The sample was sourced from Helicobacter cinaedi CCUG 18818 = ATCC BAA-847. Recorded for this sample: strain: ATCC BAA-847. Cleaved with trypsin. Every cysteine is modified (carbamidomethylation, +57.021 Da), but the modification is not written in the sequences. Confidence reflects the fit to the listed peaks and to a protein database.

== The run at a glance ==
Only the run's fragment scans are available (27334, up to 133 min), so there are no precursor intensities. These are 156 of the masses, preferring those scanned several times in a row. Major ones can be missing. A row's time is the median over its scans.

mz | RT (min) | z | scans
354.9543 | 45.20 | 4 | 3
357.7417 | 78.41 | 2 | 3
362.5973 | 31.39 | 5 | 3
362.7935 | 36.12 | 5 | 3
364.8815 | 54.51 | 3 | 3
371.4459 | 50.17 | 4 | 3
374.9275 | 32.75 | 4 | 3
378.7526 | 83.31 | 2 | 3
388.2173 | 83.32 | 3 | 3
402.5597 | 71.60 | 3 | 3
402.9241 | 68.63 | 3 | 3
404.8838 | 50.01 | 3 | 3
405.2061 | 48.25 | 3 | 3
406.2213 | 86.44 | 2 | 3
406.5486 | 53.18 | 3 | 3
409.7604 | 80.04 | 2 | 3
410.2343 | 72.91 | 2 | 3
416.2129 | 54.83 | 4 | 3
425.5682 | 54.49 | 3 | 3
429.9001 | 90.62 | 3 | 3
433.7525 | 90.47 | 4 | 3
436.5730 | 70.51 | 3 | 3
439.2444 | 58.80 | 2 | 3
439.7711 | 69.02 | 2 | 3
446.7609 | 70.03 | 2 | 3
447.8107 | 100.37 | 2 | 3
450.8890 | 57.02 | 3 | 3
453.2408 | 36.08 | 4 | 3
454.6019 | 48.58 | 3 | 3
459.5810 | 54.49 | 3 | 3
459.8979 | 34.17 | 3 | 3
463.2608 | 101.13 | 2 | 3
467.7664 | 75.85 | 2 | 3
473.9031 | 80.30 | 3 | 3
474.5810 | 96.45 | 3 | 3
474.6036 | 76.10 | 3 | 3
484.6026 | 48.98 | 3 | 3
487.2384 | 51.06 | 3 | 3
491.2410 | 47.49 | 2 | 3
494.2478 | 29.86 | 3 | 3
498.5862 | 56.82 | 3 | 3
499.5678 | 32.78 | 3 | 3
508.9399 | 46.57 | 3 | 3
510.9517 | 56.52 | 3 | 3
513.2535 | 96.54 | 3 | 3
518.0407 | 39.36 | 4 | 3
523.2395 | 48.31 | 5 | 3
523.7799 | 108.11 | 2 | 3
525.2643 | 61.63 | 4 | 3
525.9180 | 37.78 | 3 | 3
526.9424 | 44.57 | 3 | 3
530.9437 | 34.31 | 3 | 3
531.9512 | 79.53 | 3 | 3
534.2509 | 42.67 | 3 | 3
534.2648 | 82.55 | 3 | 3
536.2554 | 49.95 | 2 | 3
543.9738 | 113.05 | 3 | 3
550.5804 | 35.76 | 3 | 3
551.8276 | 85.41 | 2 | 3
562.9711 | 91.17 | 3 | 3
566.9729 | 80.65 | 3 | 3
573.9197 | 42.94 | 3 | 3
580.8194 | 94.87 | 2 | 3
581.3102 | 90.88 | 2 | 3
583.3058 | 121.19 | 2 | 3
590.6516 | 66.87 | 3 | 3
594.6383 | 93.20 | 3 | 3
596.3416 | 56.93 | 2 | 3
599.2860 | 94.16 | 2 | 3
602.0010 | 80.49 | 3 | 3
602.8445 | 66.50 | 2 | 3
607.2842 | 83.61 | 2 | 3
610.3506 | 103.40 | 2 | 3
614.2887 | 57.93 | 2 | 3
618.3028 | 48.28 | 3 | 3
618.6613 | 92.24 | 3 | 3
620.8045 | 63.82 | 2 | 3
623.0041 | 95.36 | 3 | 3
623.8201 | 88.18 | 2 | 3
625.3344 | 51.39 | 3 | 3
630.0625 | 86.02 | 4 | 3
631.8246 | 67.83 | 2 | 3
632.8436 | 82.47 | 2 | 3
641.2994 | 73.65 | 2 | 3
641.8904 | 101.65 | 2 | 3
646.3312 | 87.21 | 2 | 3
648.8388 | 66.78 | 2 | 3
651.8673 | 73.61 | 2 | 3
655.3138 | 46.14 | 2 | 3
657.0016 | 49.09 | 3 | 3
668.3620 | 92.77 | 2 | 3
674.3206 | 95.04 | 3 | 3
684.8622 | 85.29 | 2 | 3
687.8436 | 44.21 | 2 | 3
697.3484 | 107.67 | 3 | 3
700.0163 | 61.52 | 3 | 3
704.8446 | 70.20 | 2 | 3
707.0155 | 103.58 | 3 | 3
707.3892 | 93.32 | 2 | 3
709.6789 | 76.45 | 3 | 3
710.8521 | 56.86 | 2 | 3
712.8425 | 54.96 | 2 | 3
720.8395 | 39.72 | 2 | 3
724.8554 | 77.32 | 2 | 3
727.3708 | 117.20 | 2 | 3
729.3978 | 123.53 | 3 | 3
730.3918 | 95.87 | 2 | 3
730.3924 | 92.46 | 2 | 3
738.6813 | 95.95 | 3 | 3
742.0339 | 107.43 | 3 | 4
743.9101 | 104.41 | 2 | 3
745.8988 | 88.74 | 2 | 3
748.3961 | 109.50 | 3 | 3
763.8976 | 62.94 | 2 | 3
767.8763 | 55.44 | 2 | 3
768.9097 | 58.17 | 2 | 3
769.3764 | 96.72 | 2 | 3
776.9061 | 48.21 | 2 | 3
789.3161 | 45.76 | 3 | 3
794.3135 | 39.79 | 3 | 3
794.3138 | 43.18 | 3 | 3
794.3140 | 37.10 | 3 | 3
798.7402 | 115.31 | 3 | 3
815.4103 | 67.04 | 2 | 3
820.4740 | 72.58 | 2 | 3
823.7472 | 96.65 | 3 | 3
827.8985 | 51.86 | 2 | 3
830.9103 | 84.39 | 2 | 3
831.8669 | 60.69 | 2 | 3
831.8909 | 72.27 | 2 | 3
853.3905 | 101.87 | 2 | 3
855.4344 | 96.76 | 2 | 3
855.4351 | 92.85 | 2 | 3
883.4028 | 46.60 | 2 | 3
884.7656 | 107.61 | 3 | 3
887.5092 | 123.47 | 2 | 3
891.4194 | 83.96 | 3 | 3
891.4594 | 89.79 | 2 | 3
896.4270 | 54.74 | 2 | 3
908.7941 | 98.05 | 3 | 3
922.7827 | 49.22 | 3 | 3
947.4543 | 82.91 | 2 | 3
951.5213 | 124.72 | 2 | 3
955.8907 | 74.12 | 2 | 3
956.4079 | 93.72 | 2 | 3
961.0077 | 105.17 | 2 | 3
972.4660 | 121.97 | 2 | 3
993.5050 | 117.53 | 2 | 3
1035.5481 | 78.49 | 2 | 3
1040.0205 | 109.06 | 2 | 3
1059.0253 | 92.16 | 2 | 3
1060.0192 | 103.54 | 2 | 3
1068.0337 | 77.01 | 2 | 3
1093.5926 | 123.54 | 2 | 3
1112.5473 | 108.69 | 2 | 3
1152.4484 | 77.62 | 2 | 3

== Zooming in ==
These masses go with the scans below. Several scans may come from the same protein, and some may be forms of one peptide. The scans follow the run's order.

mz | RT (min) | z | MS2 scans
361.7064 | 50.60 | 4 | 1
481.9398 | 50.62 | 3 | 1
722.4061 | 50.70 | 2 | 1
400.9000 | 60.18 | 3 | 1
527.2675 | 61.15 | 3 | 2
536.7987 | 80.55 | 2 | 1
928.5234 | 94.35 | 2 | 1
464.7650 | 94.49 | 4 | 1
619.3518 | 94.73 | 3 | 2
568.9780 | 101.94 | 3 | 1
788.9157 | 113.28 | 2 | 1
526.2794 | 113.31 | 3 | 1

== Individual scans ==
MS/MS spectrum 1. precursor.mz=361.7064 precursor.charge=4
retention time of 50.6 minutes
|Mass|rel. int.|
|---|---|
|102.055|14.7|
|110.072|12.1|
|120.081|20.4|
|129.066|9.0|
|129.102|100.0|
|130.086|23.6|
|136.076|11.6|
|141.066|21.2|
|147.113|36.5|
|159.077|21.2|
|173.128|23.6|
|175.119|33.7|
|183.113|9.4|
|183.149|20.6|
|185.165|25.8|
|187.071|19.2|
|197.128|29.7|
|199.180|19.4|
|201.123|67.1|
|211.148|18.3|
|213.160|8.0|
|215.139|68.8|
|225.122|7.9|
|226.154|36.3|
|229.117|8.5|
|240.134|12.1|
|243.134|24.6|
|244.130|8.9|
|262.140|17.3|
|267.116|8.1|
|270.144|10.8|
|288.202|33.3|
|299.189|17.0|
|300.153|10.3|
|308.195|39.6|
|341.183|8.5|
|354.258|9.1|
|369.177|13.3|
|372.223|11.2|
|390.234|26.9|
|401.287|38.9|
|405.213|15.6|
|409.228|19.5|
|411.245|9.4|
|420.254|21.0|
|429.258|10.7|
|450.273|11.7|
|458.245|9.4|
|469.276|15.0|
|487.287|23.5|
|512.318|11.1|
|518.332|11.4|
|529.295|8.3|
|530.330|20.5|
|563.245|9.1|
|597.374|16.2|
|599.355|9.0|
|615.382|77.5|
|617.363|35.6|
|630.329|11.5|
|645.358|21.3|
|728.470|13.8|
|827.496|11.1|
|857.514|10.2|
Match: ADISSLELPKKDK
Match confidence: 0.99
Source protein: Polymer-forming cytoskeletal family protein (HCBAA847_1383, A0AAI8MN37)
Identified fragments: {"y1+": 147.113, "y2+": 262.140, "y3+": 390.234, "y4+": 518.332, "y5+": 615.382, "y5++": 308.195, "y6+": 728.470, "y7+": 857.514, "y7++": 429.258, "b2+": 187.071, "b3+": 300.153, "y1-H2O+": 129.102, "y1-NH3+": 130.086, "y2-H2O+": 244.130, "y3-H2O+": 372.223, "y5-H2O+": 597.374, "y5-H2O++": 299.189, "y7-H2O++": 420.254, "b4-H2O+": 369.177, "a2+": 159.077, "int PKKD": 469.276, "immonium E": 102.055}

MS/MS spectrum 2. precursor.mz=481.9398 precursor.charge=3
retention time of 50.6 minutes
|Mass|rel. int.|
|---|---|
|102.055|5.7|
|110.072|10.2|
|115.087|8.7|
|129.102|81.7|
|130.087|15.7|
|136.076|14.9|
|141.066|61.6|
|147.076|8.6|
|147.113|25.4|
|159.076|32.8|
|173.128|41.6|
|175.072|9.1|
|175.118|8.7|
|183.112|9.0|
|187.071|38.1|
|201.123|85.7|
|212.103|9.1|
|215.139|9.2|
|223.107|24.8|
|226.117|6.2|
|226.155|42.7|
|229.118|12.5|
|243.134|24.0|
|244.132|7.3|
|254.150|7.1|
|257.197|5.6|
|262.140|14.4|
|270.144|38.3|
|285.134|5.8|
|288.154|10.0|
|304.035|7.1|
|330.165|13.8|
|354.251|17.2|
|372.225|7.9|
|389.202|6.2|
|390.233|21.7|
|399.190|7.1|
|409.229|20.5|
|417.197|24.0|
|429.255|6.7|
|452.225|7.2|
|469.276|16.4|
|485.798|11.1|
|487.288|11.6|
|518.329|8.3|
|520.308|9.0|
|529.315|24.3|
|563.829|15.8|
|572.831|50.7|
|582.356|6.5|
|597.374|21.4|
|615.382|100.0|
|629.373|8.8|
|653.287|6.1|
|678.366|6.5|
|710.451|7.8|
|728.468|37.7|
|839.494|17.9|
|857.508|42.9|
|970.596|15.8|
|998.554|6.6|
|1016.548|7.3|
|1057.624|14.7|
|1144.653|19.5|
The same neutral mass as scan 1, at another charge and at about the same time. The peaks in common include scan 1's y1+, y2+, y3+, y4+, y5+, y6+, y7+ and y7++.
Match: ADISSLELPKKDK
Match confidence: 0.99
Source protein: Polymer-forming cytoskeletal family protein (HCBAA847_1383, A0AAI8MN37)
Identified fragments: {"y1+": 147.113, "y2+": 262.140, "y3+": 390.233, "y4+": 518.329, "y5+": 615.382, "y6+": 728.468, "y7+": 857.508, "y7++": 429.255, "y8+": 970.596, "y8++": 485.798, "y9+": 1057.624, "y9++": 529.315, "y10+": 1144.653, "y10++": 572.831, "y11++": 629.373, "b2+": 187.071, "y1-H2O+": 129.102, "y1-NH3+": 130.087, "y2-H2O+": 244.132, "y3-H2O+": 372.225, "y5-H2O+": 597.374, "y6-H2O+": 710.451, "y7-H2O+": 839.494, "y9-H2O++": 520.308, "y10-H2O++": 563.829, "a2+": 159.076, "int SS-CO": 147.076, "int IS-CO": 173.128, "int SS": 175.072, "int IS-H2O": 183.112, "int IS": 201.123, "int LE-CO": 215.139, "int PK": 226.155, "int DI": 229.118, "int LE": 243.134, "int KK": 257.197, "int ISS-H2O": 270.144, "int ISS": 288.154, "int SLE": 330.165, "int PKK": 354.251, "int SSLE": 417.197, "int PKKD": 469.276, "immonium E": 102.055}

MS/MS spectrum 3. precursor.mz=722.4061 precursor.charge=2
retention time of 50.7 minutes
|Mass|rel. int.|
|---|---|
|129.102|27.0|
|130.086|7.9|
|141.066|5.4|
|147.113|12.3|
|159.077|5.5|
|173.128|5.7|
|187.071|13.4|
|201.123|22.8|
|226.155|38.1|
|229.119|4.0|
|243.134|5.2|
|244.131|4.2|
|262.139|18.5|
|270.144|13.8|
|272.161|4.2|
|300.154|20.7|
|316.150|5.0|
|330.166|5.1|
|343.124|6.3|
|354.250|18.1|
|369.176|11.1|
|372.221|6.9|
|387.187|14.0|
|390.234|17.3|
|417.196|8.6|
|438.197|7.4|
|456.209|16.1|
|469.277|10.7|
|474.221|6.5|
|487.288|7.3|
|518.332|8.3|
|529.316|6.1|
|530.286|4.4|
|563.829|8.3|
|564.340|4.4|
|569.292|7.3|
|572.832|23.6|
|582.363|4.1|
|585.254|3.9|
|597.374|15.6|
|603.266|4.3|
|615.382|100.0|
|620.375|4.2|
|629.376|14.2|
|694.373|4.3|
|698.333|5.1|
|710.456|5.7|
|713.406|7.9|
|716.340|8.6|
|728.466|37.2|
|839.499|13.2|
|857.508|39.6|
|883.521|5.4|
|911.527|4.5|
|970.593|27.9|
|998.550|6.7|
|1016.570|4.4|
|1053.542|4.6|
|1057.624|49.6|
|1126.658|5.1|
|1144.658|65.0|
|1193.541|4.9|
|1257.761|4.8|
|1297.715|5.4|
The same neutral mass as scan 2, in a different charge state and at about the same time. Recurring here: scan 2's y6+, y7+, y8+, y9+, y9++, y10+, y10++ and y11++.
Match: ADISSLELPKKDK
Match confidence: 0.99
Source protein: Polymer-forming cytoskeletal family protein (HCBAA847_1383, A0AAI8MN37)
Identified fragments: {"y1+": 147.113, "y2+": 262.139, "y3+": 390.234, "y4+": 518.332, "y5+": 615.382, "y6+": 728.466, "y7+": 857.508, "y8+": 970.593, "y9+": 1057.624, "y9++": 529.316, "y10+": 1144.658, "y10++": 572.832, "y11++": 629.376, "b2+": 187.071, "b3+": 300.154, "b4+": 387.187, "b5+": 474.221, "b7+": 716.340, "y1-H2O+": 129.102, "y1-NH3+": 130.086, "y2-H2O+": 244.131, "y3-H2O+": 372.221, "y5-H2O+": 597.374, "y6-H2O+": 710.456, "y7-H2O+": 839.499, "y10-H2O++": 563.829, "y11-H2O++": 620.375, "b4-H2O+": 369.176, "b5-H2O+": 456.209, "b6-H2O+": 569.292, "b7-H2O+": 698.333, "a2+": 159.077, "a3+": 272.161, "precursor-H2O++": 713.406, "int IS-CO": 173.128, "int IS": 201.123, "int PK": 226.155, "int DI": 229.119, "int LE": 243.134, "int DIS": 316.150, "int SLE": 330.166, "int PKK": 354.250, "int SSLE": 417.196, "int PKKD": 469.277}

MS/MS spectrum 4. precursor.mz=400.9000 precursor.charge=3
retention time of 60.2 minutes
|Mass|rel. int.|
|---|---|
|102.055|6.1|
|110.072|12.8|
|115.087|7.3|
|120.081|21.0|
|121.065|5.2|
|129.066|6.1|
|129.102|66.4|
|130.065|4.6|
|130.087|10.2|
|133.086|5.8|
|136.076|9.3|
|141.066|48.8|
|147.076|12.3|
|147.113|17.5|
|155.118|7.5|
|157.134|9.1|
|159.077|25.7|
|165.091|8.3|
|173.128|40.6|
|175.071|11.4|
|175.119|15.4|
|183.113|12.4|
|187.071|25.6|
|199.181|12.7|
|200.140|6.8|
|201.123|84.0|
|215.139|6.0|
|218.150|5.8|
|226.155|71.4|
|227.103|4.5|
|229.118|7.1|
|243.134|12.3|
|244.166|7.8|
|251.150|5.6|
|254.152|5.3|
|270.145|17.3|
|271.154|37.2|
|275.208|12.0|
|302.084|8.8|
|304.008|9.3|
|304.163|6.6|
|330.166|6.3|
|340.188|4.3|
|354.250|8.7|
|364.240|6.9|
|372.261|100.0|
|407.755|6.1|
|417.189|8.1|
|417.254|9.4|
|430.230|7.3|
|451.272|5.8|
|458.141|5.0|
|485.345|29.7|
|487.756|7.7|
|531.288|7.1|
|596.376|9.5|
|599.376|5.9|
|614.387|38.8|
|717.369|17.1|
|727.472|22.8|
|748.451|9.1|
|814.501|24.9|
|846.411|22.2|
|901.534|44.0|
Compared with scan 1, the neutral mass is about 243.12 Da lighter. The peaks in common include that scan's b2+ and y1+. Moved by the same mass: that scan's y4+ to 275.208 (y2+ here), y5+ to 372.261 (y3+ here), y6+ to 485.345 (y4+ here), y7+ to 614.387 (y5+ here).
Match: ADISSLELPKK
Match confidence: 0.99
Source protein: Polymer-forming cytoskeletal family protein (HCBAA847_1383, A0AAI8MN37)
Identified fragments: {"y1+": 147.113, "y2+": 275.208, "y3+": 372.261, "y4+": 485.345, "y5+": 614.387, "y6+": 727.472, "y6++": 364.240, "y7+": 814.501, "y7++": 407.755, "y8+": 901.534, "y8++": 451.272, "b2+": 187.071, "y1-H2O+": 129.102, "y1-NH3+": 130.087, "y3-H2O+": 354.250, "y5-H2O+": 596.376, "a2+": 159.077, "int SLE": 330.166, "int ELP": 340.188, "immonium E": 102.055}

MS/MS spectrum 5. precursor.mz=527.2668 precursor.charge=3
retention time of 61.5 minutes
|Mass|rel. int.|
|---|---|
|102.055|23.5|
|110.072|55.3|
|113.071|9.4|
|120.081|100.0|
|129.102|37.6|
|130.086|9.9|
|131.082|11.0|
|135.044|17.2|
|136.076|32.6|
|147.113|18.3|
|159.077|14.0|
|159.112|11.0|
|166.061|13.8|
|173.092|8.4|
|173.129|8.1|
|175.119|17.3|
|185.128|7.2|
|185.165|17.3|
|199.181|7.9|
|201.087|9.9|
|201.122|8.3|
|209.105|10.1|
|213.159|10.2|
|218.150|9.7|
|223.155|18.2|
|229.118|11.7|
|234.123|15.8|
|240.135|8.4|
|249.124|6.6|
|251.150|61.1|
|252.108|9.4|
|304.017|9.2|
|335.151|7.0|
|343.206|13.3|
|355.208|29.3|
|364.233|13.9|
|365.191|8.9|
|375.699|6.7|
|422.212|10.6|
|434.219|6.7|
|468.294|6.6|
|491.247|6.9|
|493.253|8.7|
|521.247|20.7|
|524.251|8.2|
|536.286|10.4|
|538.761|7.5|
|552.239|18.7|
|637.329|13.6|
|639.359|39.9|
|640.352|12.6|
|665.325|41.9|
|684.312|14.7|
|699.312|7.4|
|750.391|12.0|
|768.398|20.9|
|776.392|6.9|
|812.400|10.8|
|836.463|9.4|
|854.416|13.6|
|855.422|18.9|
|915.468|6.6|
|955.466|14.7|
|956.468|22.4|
Match: LHIDGEFEGNIHAK
Match confidence: 0.99
Source protein: Polymer-forming cytoskeletal family protein (HCBAA847_1383, A0AAI8MN37)
Identified fragments: {"y1+": 147.113, "y2+": 218.150, "y3+": 355.208, "y4+": 468.294, "y6+": 639.359, "y7+": 768.398, "y8+": 915.468, "b2+": 251.150, "b3+": 364.233, "b4++": 240.135, "b5+": 536.286, "b6+": 665.325, "b7+": 812.400, "y1-H2O+": 129.102, "y1-NH3+": 130.086, "y2-NH3+": 201.122, "y7-H2O+": 750.391, "y7-H2O++": 375.699, "a2+": 223.155, "a6+": 637.329, "int HA": 209.105, "int ID": 229.118, "int NIH": 365.191, "int GNIH": 422.212, "immonium E": 102.055, "immonium H": 110.072, "immonium F": 120.081}

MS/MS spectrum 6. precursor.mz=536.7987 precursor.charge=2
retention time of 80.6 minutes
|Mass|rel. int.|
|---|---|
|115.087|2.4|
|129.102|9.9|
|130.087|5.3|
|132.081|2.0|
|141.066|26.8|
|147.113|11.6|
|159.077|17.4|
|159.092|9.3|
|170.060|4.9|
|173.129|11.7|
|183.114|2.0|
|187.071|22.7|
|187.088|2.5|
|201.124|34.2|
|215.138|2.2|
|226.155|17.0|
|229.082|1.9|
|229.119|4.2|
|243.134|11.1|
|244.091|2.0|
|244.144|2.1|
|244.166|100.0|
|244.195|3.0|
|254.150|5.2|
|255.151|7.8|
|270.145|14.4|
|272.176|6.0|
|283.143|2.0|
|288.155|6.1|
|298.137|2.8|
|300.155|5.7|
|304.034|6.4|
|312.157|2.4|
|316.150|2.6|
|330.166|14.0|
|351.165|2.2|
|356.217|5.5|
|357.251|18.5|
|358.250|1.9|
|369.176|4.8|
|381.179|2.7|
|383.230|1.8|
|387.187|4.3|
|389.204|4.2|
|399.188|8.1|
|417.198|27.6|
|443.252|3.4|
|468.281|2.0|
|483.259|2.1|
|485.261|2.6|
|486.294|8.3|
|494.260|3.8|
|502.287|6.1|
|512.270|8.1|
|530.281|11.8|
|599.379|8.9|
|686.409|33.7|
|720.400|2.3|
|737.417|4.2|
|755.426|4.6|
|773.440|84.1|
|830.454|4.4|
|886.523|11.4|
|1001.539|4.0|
Compared with scan 4, this peptide measures about 128.10 Da lighter. Shared peaks include that scan's b2+ and y1+. Shifted by that mass: that scan's y3+ to 244.166 (y2+ here), y4+ to 357.251 (y3+ here), y5+ to 486.294 (y4+ here), y6+ to 599.379 (y5+ here), y7+ to 686.409 (y6+ here).
Match: ADISSLELPK
Match confidence: 0.99
Source protein: Polymer-forming cytoskeletal family protein (HCBAA847_1383, A0AAI8MN37)
Identified fragments: {"y1+": 147.113, "y2+": 244.166, "y3+": 357.251, "y4+": 486.294, "y5+": 599.379, "y6+": 686.409, "y7+": 773.440, "y8+": 886.523, "b2+": 187.071, "b3+": 300.155, "b4+": 387.187, "y1-H2O+": 129.102, "y1-NH3+": 130.087, "y2-H2O+": 226.155, "y4-H2O+": 468.281, "y7-H2O+": 755.426, "b4-H2O+": 369.176, "a2+": 159.077, "int IS-CO": 173.129, "int IS-H2O": 183.114, "int IS": 201.124, "int LE-CO": 215.138, "int DI": 229.119, "int LE": 243.134, "int ISS-H2O": 270.145, "int ISS": 288.155, "int DIS-H2O": 298.137, "int SLE-H2O": 312.157, "int DIS": 316.150, "int SLE": 330.166, "int LEL": 356.217, "int SSLE": 417.198, "int SLEL": 443.252}

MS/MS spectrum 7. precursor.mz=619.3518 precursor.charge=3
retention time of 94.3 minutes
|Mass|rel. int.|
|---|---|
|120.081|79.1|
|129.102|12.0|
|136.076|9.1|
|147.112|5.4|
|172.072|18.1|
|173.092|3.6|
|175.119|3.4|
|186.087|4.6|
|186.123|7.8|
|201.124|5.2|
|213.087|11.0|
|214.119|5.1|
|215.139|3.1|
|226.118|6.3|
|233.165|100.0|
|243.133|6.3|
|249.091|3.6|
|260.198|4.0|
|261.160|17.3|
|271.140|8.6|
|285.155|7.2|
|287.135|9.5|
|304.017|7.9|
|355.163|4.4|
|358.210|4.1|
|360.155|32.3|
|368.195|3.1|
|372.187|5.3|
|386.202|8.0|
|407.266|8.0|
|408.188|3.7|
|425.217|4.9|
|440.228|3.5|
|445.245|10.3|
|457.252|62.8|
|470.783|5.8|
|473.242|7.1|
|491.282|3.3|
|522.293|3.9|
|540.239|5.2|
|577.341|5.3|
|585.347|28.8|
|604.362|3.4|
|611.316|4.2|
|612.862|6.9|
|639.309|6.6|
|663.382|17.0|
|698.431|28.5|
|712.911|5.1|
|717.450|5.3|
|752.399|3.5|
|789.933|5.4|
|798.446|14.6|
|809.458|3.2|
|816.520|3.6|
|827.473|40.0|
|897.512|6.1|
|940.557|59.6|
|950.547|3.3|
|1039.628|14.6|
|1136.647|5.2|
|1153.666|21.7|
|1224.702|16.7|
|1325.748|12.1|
Match: FIGNVTANVLEIKPQGR
Match confidence: 0.99
Source protein: Polymer-forming cytoskeletal family protein (HCBAA847_1383, A0AAI8MN37)
Identified fragments: {"y1+": 175.119, "y4+": 457.252, "y5+": 585.347, "y6+": 698.431, "y7+": 827.473, "y8+": 940.557, "y8++": 470.783, "y9+": 1039.628, "y10+": 1153.666, "y10++": 577.341, "y11+": 1224.702, "y11++": 612.862, "y12+": 1325.748, "y12++": 663.382, "y13++": 712.911, "y15++": 798.446, "b2+": 261.160, "y4-NH3+": 440.228, "y7-H2O+": 809.458, "y10-NH3+": 1136.647, "y15-NH3++": 789.933, "a2+": 233.165, "int GN": 172.072, "int TA": 173.092, "int AN": 186.087, "int NV-CO": 186.123, "int VT": 201.124, "int NV": 214.119, "int LE-CO": 215.139, "int PQ": 226.118, "int LE": 243.133, "int GNV": 271.140, "int IGN": 285.155, "int TAN": 287.135, "int GNVT": 372.187, "int NVTA": 386.202, "immonium F": 120.081}

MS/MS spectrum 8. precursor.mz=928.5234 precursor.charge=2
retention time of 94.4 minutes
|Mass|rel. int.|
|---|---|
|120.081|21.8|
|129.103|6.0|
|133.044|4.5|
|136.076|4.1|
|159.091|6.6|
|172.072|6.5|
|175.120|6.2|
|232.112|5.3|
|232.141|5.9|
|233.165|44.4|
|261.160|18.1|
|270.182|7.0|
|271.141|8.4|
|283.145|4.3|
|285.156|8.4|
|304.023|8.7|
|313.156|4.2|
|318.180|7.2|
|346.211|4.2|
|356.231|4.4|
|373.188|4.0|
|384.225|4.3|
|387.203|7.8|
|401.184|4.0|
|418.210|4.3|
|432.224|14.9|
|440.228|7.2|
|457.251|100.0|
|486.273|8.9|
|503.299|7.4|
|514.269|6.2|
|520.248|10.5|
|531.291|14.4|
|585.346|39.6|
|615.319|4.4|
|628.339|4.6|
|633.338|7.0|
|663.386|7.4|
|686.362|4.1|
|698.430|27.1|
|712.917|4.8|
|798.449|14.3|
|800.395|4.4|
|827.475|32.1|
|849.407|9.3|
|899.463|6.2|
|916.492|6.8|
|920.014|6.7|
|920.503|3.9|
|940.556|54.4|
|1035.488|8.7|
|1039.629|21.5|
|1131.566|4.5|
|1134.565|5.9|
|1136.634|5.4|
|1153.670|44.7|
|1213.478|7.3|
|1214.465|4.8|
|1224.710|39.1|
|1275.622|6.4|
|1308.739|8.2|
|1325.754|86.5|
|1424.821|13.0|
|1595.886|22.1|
The same neutral mass as scan 7, at another charge and at about the same time. The peaks in common include scan 7's y8+, y9+, y10+, y11+, y12+, y12++, y13++ and y15++.
Match: FIGNVTANVLEIKPQGR
Match confidence: 0.99
Source protein: Polymer-forming cytoskeletal family protein (HCBAA847_1383, A0AAI8MN37)
Identified fragments: {"y1+": 175.120, "y2+": 232.141, "y4+": 457.251, "y5+": 585.346, "y6+": 698.430, "y7+": 827.475, "y8+": 940.556, "y9+": 1039.629, "y10+": 1153.670, "y11+": 1224.710, "y12+": 1325.754, "y12++": 663.386, "y13+": 1424.821, "y13++": 712.917, "y15+": 1595.886, "y15++": 798.449, "b2+": 261.160, "b3+": 318.180, "b4+": 432.224, "b5+": 531.291, "b9+": 916.492, "y4-NH3+": 440.228, "y10-NH3+": 1136.634, "y12-NH3+": 1308.739, "b5-NH3+": 514.269, "b6-NH3+": 615.319, "b8-NH3+": 800.395, "b9-NH3+": 899.463, "a2+": 233.165, "a5+": 503.299, "precursor-NH3++": 920.014, "int GN": 172.072, "int GNV": 271.141, "int IGN": 285.156, "int IGNV": 384.225, "immonium F": 120.081}

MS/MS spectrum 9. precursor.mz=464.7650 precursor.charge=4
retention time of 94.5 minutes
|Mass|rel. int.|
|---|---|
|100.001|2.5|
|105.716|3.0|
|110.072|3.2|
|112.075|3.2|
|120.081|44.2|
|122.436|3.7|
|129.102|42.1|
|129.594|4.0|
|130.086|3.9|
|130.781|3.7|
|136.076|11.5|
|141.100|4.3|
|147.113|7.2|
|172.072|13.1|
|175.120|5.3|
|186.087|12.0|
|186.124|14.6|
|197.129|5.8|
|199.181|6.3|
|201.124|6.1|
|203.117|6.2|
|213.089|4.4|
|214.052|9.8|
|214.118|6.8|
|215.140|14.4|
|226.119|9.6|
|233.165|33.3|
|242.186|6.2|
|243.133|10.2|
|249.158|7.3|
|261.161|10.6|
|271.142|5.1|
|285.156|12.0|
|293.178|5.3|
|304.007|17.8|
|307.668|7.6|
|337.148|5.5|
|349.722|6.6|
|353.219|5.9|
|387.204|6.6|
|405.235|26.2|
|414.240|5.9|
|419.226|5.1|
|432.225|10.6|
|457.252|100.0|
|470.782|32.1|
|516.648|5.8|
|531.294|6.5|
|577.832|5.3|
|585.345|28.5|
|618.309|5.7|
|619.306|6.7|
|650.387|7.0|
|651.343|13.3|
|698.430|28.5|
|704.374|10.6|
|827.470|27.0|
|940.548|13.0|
Same neutral mass as scan 8, at another charge and at about the same time. The peaks in common include that scan's b4+, b5+, y1+, y4+, y5+, y6+, y7+ and y8+.
Match: FIGNVTANVLEIKPQGR
Match confidence: 0.99
Source protein: Polymer-forming cytoskeletal family protein (HCBAA847_1383, A0AAI8MN37)
Identified fragments: {"y1+": 175.120, "y4+": 457.252, "y5+": 585.345, "y5++": 293.178, "y6+": 698.430, "y6++": 349.722, "y7+": 827.470, "y7++": 414.240, "y8+": 940.548, "y8++": 470.782, "b2+": 261.161, "b4+": 432.225, "b5+": 531.294, "y7-H2O++": 405.235, "a2+": 233.165, "int GN": 172.072, "int AN": 186.087, "int NV-CO": 186.124, "int VT": 201.124, "int NV": 214.118, "int LE-CO": 215.140, "int PQ": 226.119, "int IK": 242.186, "int LE": 243.133, "int GNV": 271.142, "int IGN": 285.156, "immonium F": 120.081}

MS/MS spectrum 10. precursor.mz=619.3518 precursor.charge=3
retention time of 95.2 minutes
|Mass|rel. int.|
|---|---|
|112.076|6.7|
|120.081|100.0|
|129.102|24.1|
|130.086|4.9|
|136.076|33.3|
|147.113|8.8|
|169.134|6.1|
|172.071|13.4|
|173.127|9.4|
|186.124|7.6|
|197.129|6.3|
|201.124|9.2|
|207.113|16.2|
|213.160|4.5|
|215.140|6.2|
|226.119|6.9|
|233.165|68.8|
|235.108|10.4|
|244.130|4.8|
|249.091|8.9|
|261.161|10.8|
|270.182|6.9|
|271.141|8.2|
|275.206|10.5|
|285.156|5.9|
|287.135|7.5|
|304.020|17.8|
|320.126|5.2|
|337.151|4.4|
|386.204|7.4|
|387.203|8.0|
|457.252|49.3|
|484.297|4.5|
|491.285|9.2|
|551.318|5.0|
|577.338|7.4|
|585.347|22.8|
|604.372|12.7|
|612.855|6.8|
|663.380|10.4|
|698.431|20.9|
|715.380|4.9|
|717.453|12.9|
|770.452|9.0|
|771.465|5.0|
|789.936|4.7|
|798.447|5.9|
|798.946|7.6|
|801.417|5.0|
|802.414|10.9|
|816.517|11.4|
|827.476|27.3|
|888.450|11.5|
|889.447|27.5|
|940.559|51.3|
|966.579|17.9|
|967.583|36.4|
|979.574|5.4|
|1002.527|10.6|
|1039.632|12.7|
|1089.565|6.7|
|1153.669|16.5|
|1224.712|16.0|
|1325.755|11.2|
The same precursor as scan 7. The peaks in common include that scan's y9+, y10+, y10++, y11+, y11++, y12+, y12++ and y15++.
Match: FIGNVTANVLEIKPQGR
Match confidence: 0.99
Source protein: Polymer-forming cytoskeletal family protein (HCBAA847_1383, A0AAI8MN37)
Identified fragments: {"y4+": 457.252, "y5+": 585.347, "y6+": 698.431, "y7+": 827.476, "y8+": 940.559, "y9+": 1039.632, "y10+": 1153.669, "y10++": 577.338, "y11+": 1224.712, "y11++": 612.855, "y12+": 1325.755, "y12++": 663.380, "y15++": 798.447, "b2+": 261.161, "y15-NH3++": 789.936, "a2+": 233.165, "int GN": 172.071, "int VT-CO": 173.127, "int VT": 201.124, "int VL": 213.160, "int PQ": 226.119, "int GNV": 271.141, "int IGN": 285.156, "int TAN": 287.135, "int NVTA": 386.204, "immonium F": 120.081, "y15++ isotope": 798.946}
Likely also present: M[Oxidation]TAQLENAYVLLTDKK/3 at m/z 618.66, with y1+ 147.113, b2+ 249.091, y2+ 275.206, b3+ 320.126, y4+ 491.285, y6+ 717.453, y7+ 816.517

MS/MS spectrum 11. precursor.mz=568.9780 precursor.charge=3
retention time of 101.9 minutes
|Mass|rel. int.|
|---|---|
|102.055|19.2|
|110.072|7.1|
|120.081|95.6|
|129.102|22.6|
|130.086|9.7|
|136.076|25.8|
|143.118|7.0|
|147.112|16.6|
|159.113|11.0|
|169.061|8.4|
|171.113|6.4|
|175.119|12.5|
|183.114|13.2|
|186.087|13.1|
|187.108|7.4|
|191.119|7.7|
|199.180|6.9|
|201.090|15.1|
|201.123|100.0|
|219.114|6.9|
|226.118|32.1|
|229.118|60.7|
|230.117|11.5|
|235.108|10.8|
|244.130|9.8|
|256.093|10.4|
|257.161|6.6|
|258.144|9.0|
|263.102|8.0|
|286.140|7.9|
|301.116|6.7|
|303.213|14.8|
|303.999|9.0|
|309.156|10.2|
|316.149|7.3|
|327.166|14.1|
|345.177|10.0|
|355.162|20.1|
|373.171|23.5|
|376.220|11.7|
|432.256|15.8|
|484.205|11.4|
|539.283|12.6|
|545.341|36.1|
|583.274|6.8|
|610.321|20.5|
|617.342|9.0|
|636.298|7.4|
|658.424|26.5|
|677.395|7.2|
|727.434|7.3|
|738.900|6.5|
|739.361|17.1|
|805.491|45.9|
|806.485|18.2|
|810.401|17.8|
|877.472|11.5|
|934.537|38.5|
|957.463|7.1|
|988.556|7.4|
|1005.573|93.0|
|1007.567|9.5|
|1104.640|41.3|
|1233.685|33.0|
Match: VEGSVEVAEFIIERK
Match confidence: 0.99
Source protein: Polymer-forming cytoskeletal family protein (HCBAA847_1383, A0AAI8MN37)
Identified fragments: {"y1+": 147.112, "y2+": 303.213, "y3+": 432.256, "y4+": 545.341, "y5+": 658.424, "y6+": 805.491, "y7+": 934.537, "y8+": 1005.573, "y9+": 1104.640, "y10+": 1233.685, "y10++": 617.342, "y13++": 738.900, "b2+": 229.118, "b3+": 286.140, "b4+": 373.171, "y1-H2O+": 129.102, "y1-NH3+": 130.086, "y8-NH3+": 988.556, "b4-H2O+": 355.162, "b6-H2O+": 583.274, "a2+": 201.123, "a3+": 258.144, "a4+": 345.177, "int VA-CO": 143.118, "int SV-CO": 159.113, "int VA": 171.113, "int SV": 187.108, "int GSV-H2O": 226.118, "int GSV": 244.130, "int SVE": 316.149, "immonium E": 102.055, "immonium F": 120.081}

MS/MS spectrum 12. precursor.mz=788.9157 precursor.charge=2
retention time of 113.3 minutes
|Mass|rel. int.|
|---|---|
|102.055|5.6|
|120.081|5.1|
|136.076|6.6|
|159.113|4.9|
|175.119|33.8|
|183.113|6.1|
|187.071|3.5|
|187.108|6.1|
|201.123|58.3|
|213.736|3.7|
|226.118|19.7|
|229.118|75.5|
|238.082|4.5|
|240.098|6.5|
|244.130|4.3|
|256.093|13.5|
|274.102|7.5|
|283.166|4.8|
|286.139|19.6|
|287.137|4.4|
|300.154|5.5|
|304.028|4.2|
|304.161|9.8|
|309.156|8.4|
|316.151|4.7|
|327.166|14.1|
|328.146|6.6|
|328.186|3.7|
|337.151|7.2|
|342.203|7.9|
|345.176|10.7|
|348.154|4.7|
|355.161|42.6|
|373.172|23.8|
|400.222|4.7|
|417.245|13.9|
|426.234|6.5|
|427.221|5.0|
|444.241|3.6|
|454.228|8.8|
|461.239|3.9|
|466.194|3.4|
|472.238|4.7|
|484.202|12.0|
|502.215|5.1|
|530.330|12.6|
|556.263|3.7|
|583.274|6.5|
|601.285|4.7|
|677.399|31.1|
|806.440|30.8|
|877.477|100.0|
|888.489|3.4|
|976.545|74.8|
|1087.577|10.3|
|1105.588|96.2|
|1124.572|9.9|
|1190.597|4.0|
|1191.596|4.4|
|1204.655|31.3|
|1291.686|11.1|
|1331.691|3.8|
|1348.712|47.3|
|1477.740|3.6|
Against scan 11, the neutral mass is about 128.10 Da lighter. The peaks in common include that scan's b2+, b3+ and b4+. Shifted by that mass: scan 11's y2+ to 175.119 (y1+ here), y3+ to 304.161 (y2+ here), y4+ to 417.245 (y3+ here), y5+ to 530.330 (y4+ here), y6+ to 677.399 (y5+ here).
Match: VEGSVEVAEFIIER
Match confidence: 0.99
Source protein: Polymer-forming cytoskeletal family protein (HCBAA847_1383, A0AAI8MN37)
Identified fragments: {"y1+": 175.119, "y2+": 304.161, "y3+": 417.245, "y4+": 530.330, "y5+": 677.399, "y6+": 806.440, "y7+": 877.477, "y8+": 976.545, "y9+": 1105.588, "y10+": 1204.655, "y11+": 1291.686, "y12+": 1348.712, "y13+": 1477.740, "b2+": 229.118, "b3+": 286.139, "b4+": 373.172, "b5+": 472.238, "b6+": 601.285, "y2-NH3+": 287.137, "y3-NH3+": 400.222, "y9-H2O+": 1087.577, "y12-NH3+": 1331.691, "b4-H2O+": 355.161, "b5-H2O+": 454.228, "b6-H2O+": 583.274, "a2+": 201.123, "a4+": 345.176, "int SV-CO": 159.113, "int EG": 187.071, "int SV": 187.108, "int GSV-H2O": 226.118, "int GSV": 244.130, "int EGS-H2O": 256.093, "int EGS": 274.102, "int EVA": 300.154, "int SVE": 316.151, "int VEV": 328.186, "int AEF": 348.154, "int AEFI": 461.239, "immonium E": 102.055, "immonium F": 120.081}

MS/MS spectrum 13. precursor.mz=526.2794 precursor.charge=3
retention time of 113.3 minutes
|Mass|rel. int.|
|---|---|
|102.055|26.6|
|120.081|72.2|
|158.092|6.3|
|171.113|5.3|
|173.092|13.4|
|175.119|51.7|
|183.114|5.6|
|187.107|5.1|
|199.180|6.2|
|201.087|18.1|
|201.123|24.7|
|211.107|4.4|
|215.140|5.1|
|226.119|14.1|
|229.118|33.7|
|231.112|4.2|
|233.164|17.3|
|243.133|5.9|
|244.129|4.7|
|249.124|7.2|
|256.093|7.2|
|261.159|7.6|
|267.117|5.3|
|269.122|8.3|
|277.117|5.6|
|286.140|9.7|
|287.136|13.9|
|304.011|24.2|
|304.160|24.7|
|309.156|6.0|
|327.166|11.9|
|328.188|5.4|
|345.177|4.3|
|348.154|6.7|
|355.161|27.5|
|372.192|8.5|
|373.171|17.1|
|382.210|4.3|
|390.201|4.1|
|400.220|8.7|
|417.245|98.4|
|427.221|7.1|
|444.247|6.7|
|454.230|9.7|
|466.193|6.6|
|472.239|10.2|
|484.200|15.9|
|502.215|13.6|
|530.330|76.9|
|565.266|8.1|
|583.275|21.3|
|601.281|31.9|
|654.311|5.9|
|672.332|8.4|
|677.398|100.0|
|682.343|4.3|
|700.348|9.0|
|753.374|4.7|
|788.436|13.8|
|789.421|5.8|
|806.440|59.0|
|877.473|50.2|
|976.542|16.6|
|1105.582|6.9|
Same neutral mass as scan 12, in a different charge state and at about the same time. The peaks in common include scan 12's y2+, y3+, y4+, y5+, y6+, y7+, y8+ and y9+.
Match: VEGSVEVAEFIIER
Match confidence: 0.99
Source protein: Polymer-forming cytoskeletal family protein (HCBAA847_1383, A0AAI8MN37)
Identified fragments: {"y1+": 175.119, "y2+": 304.160, "y3+": 417.245, "y4+": 530.330, "y5+": 677.398, "y6+": 806.440, "y7+": 877.473, "y8+": 976.542, "y9+": 1105.582, "b2+": 229.118, "b3+": 286.140, "b4+": 373.171, "b5+": 472.239, "b6+": 601.281, "b7+": 700.348, "y1-NH3+": 158.092, "y2-NH3+": 287.136, "y3-NH3+": 400.220, "y6-H2O+": 788.436, "y6-NH3+": 789.421, "b2-H2O+": 211.107, "b4-H2O+": 355.161, "b5-H2O+": 454.230, "b6-H2O+": 583.275, "b7-H2O+": 682.343, "b8-H2O+": 753.374, "a2+": 201.123, "a4+": 345.177, "a5+": 444.247, "int VA": 171.113, "int AE-CO": 173.092, "int SV": 187.107, "int AE": 201.087, "int IE-CO": 215.140, "int GSV-H2O": 226.119, "int FI-CO": 233.164, "int IE": 243.133, "int GSV": 244.129, "int EF-CO": 249.124, "int FI": 261.159, "int EF": 277.117, "int VEV": 328.188, "int AEF": 348.154, "int EFI-H2O": 372.192, "int EFI": 390.201, "immonium E": 102.055, "immonium F": 120.081}

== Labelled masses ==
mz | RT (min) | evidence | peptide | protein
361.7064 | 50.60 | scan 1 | ADISSLELPKKDK | Polymer-forming cytoskeletal family protein (A0AAI8MN37)
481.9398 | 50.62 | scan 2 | ADISSLELPKKDK | Polymer-forming cytoskeletal family protein (A0AAI8MN37)
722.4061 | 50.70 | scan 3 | ADISSLELPKKDK | Polymer-forming cytoskeletal family protein (A0AAI8MN37)
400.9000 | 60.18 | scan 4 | ADISSLELPKK | Polymer-forming cytoskeletal family protein (A0AAI8MN37)
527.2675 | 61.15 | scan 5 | LHIDGEFEGNIHAK | Polymer-forming cytoskeletal family protein (A0AAI8MN37)
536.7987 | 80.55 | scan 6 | ADISSLELPK | Polymer-forming cytoskeletal family protein (A0AAI8MN37)
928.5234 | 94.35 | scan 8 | FIGNVTANVLEIKPQGR | Polymer-forming cytoskeletal family protein (A0AAI8MN37)
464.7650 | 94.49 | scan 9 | FIGNVTANVLEIKPQGR | Polymer-forming cytoskeletal family protein (A0AAI8MN37)
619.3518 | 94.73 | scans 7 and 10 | FIGNVTANVLEIKPQGR | Polymer-forming cytoskeletal family protein (A0AAI8MN37)
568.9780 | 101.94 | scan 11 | VEGSVEVAEFIIERK | Polymer-forming cytoskeletal family protein (A0AAI8MN37)
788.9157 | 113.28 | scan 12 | VEGSVEVAEFIIER | Polymer-forming cytoskeletal family protein (A0AAI8MN37)
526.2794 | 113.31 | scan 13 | VEGSVEVAEFIIER | Polymer-forming cytoskeletal family protein (A0AAI8MN37)

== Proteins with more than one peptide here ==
- Scans 1, 2, 3, 4, 5, 6, 7, 8, 9, 10, 11, 12 and 13: 7 peptides of Polymer-forming cytoskeletal family protein (HCBAA847_1383, A0AAI8MN37). These scans cover residues 41-54, 80-111 and 128-140 of its 140 residues.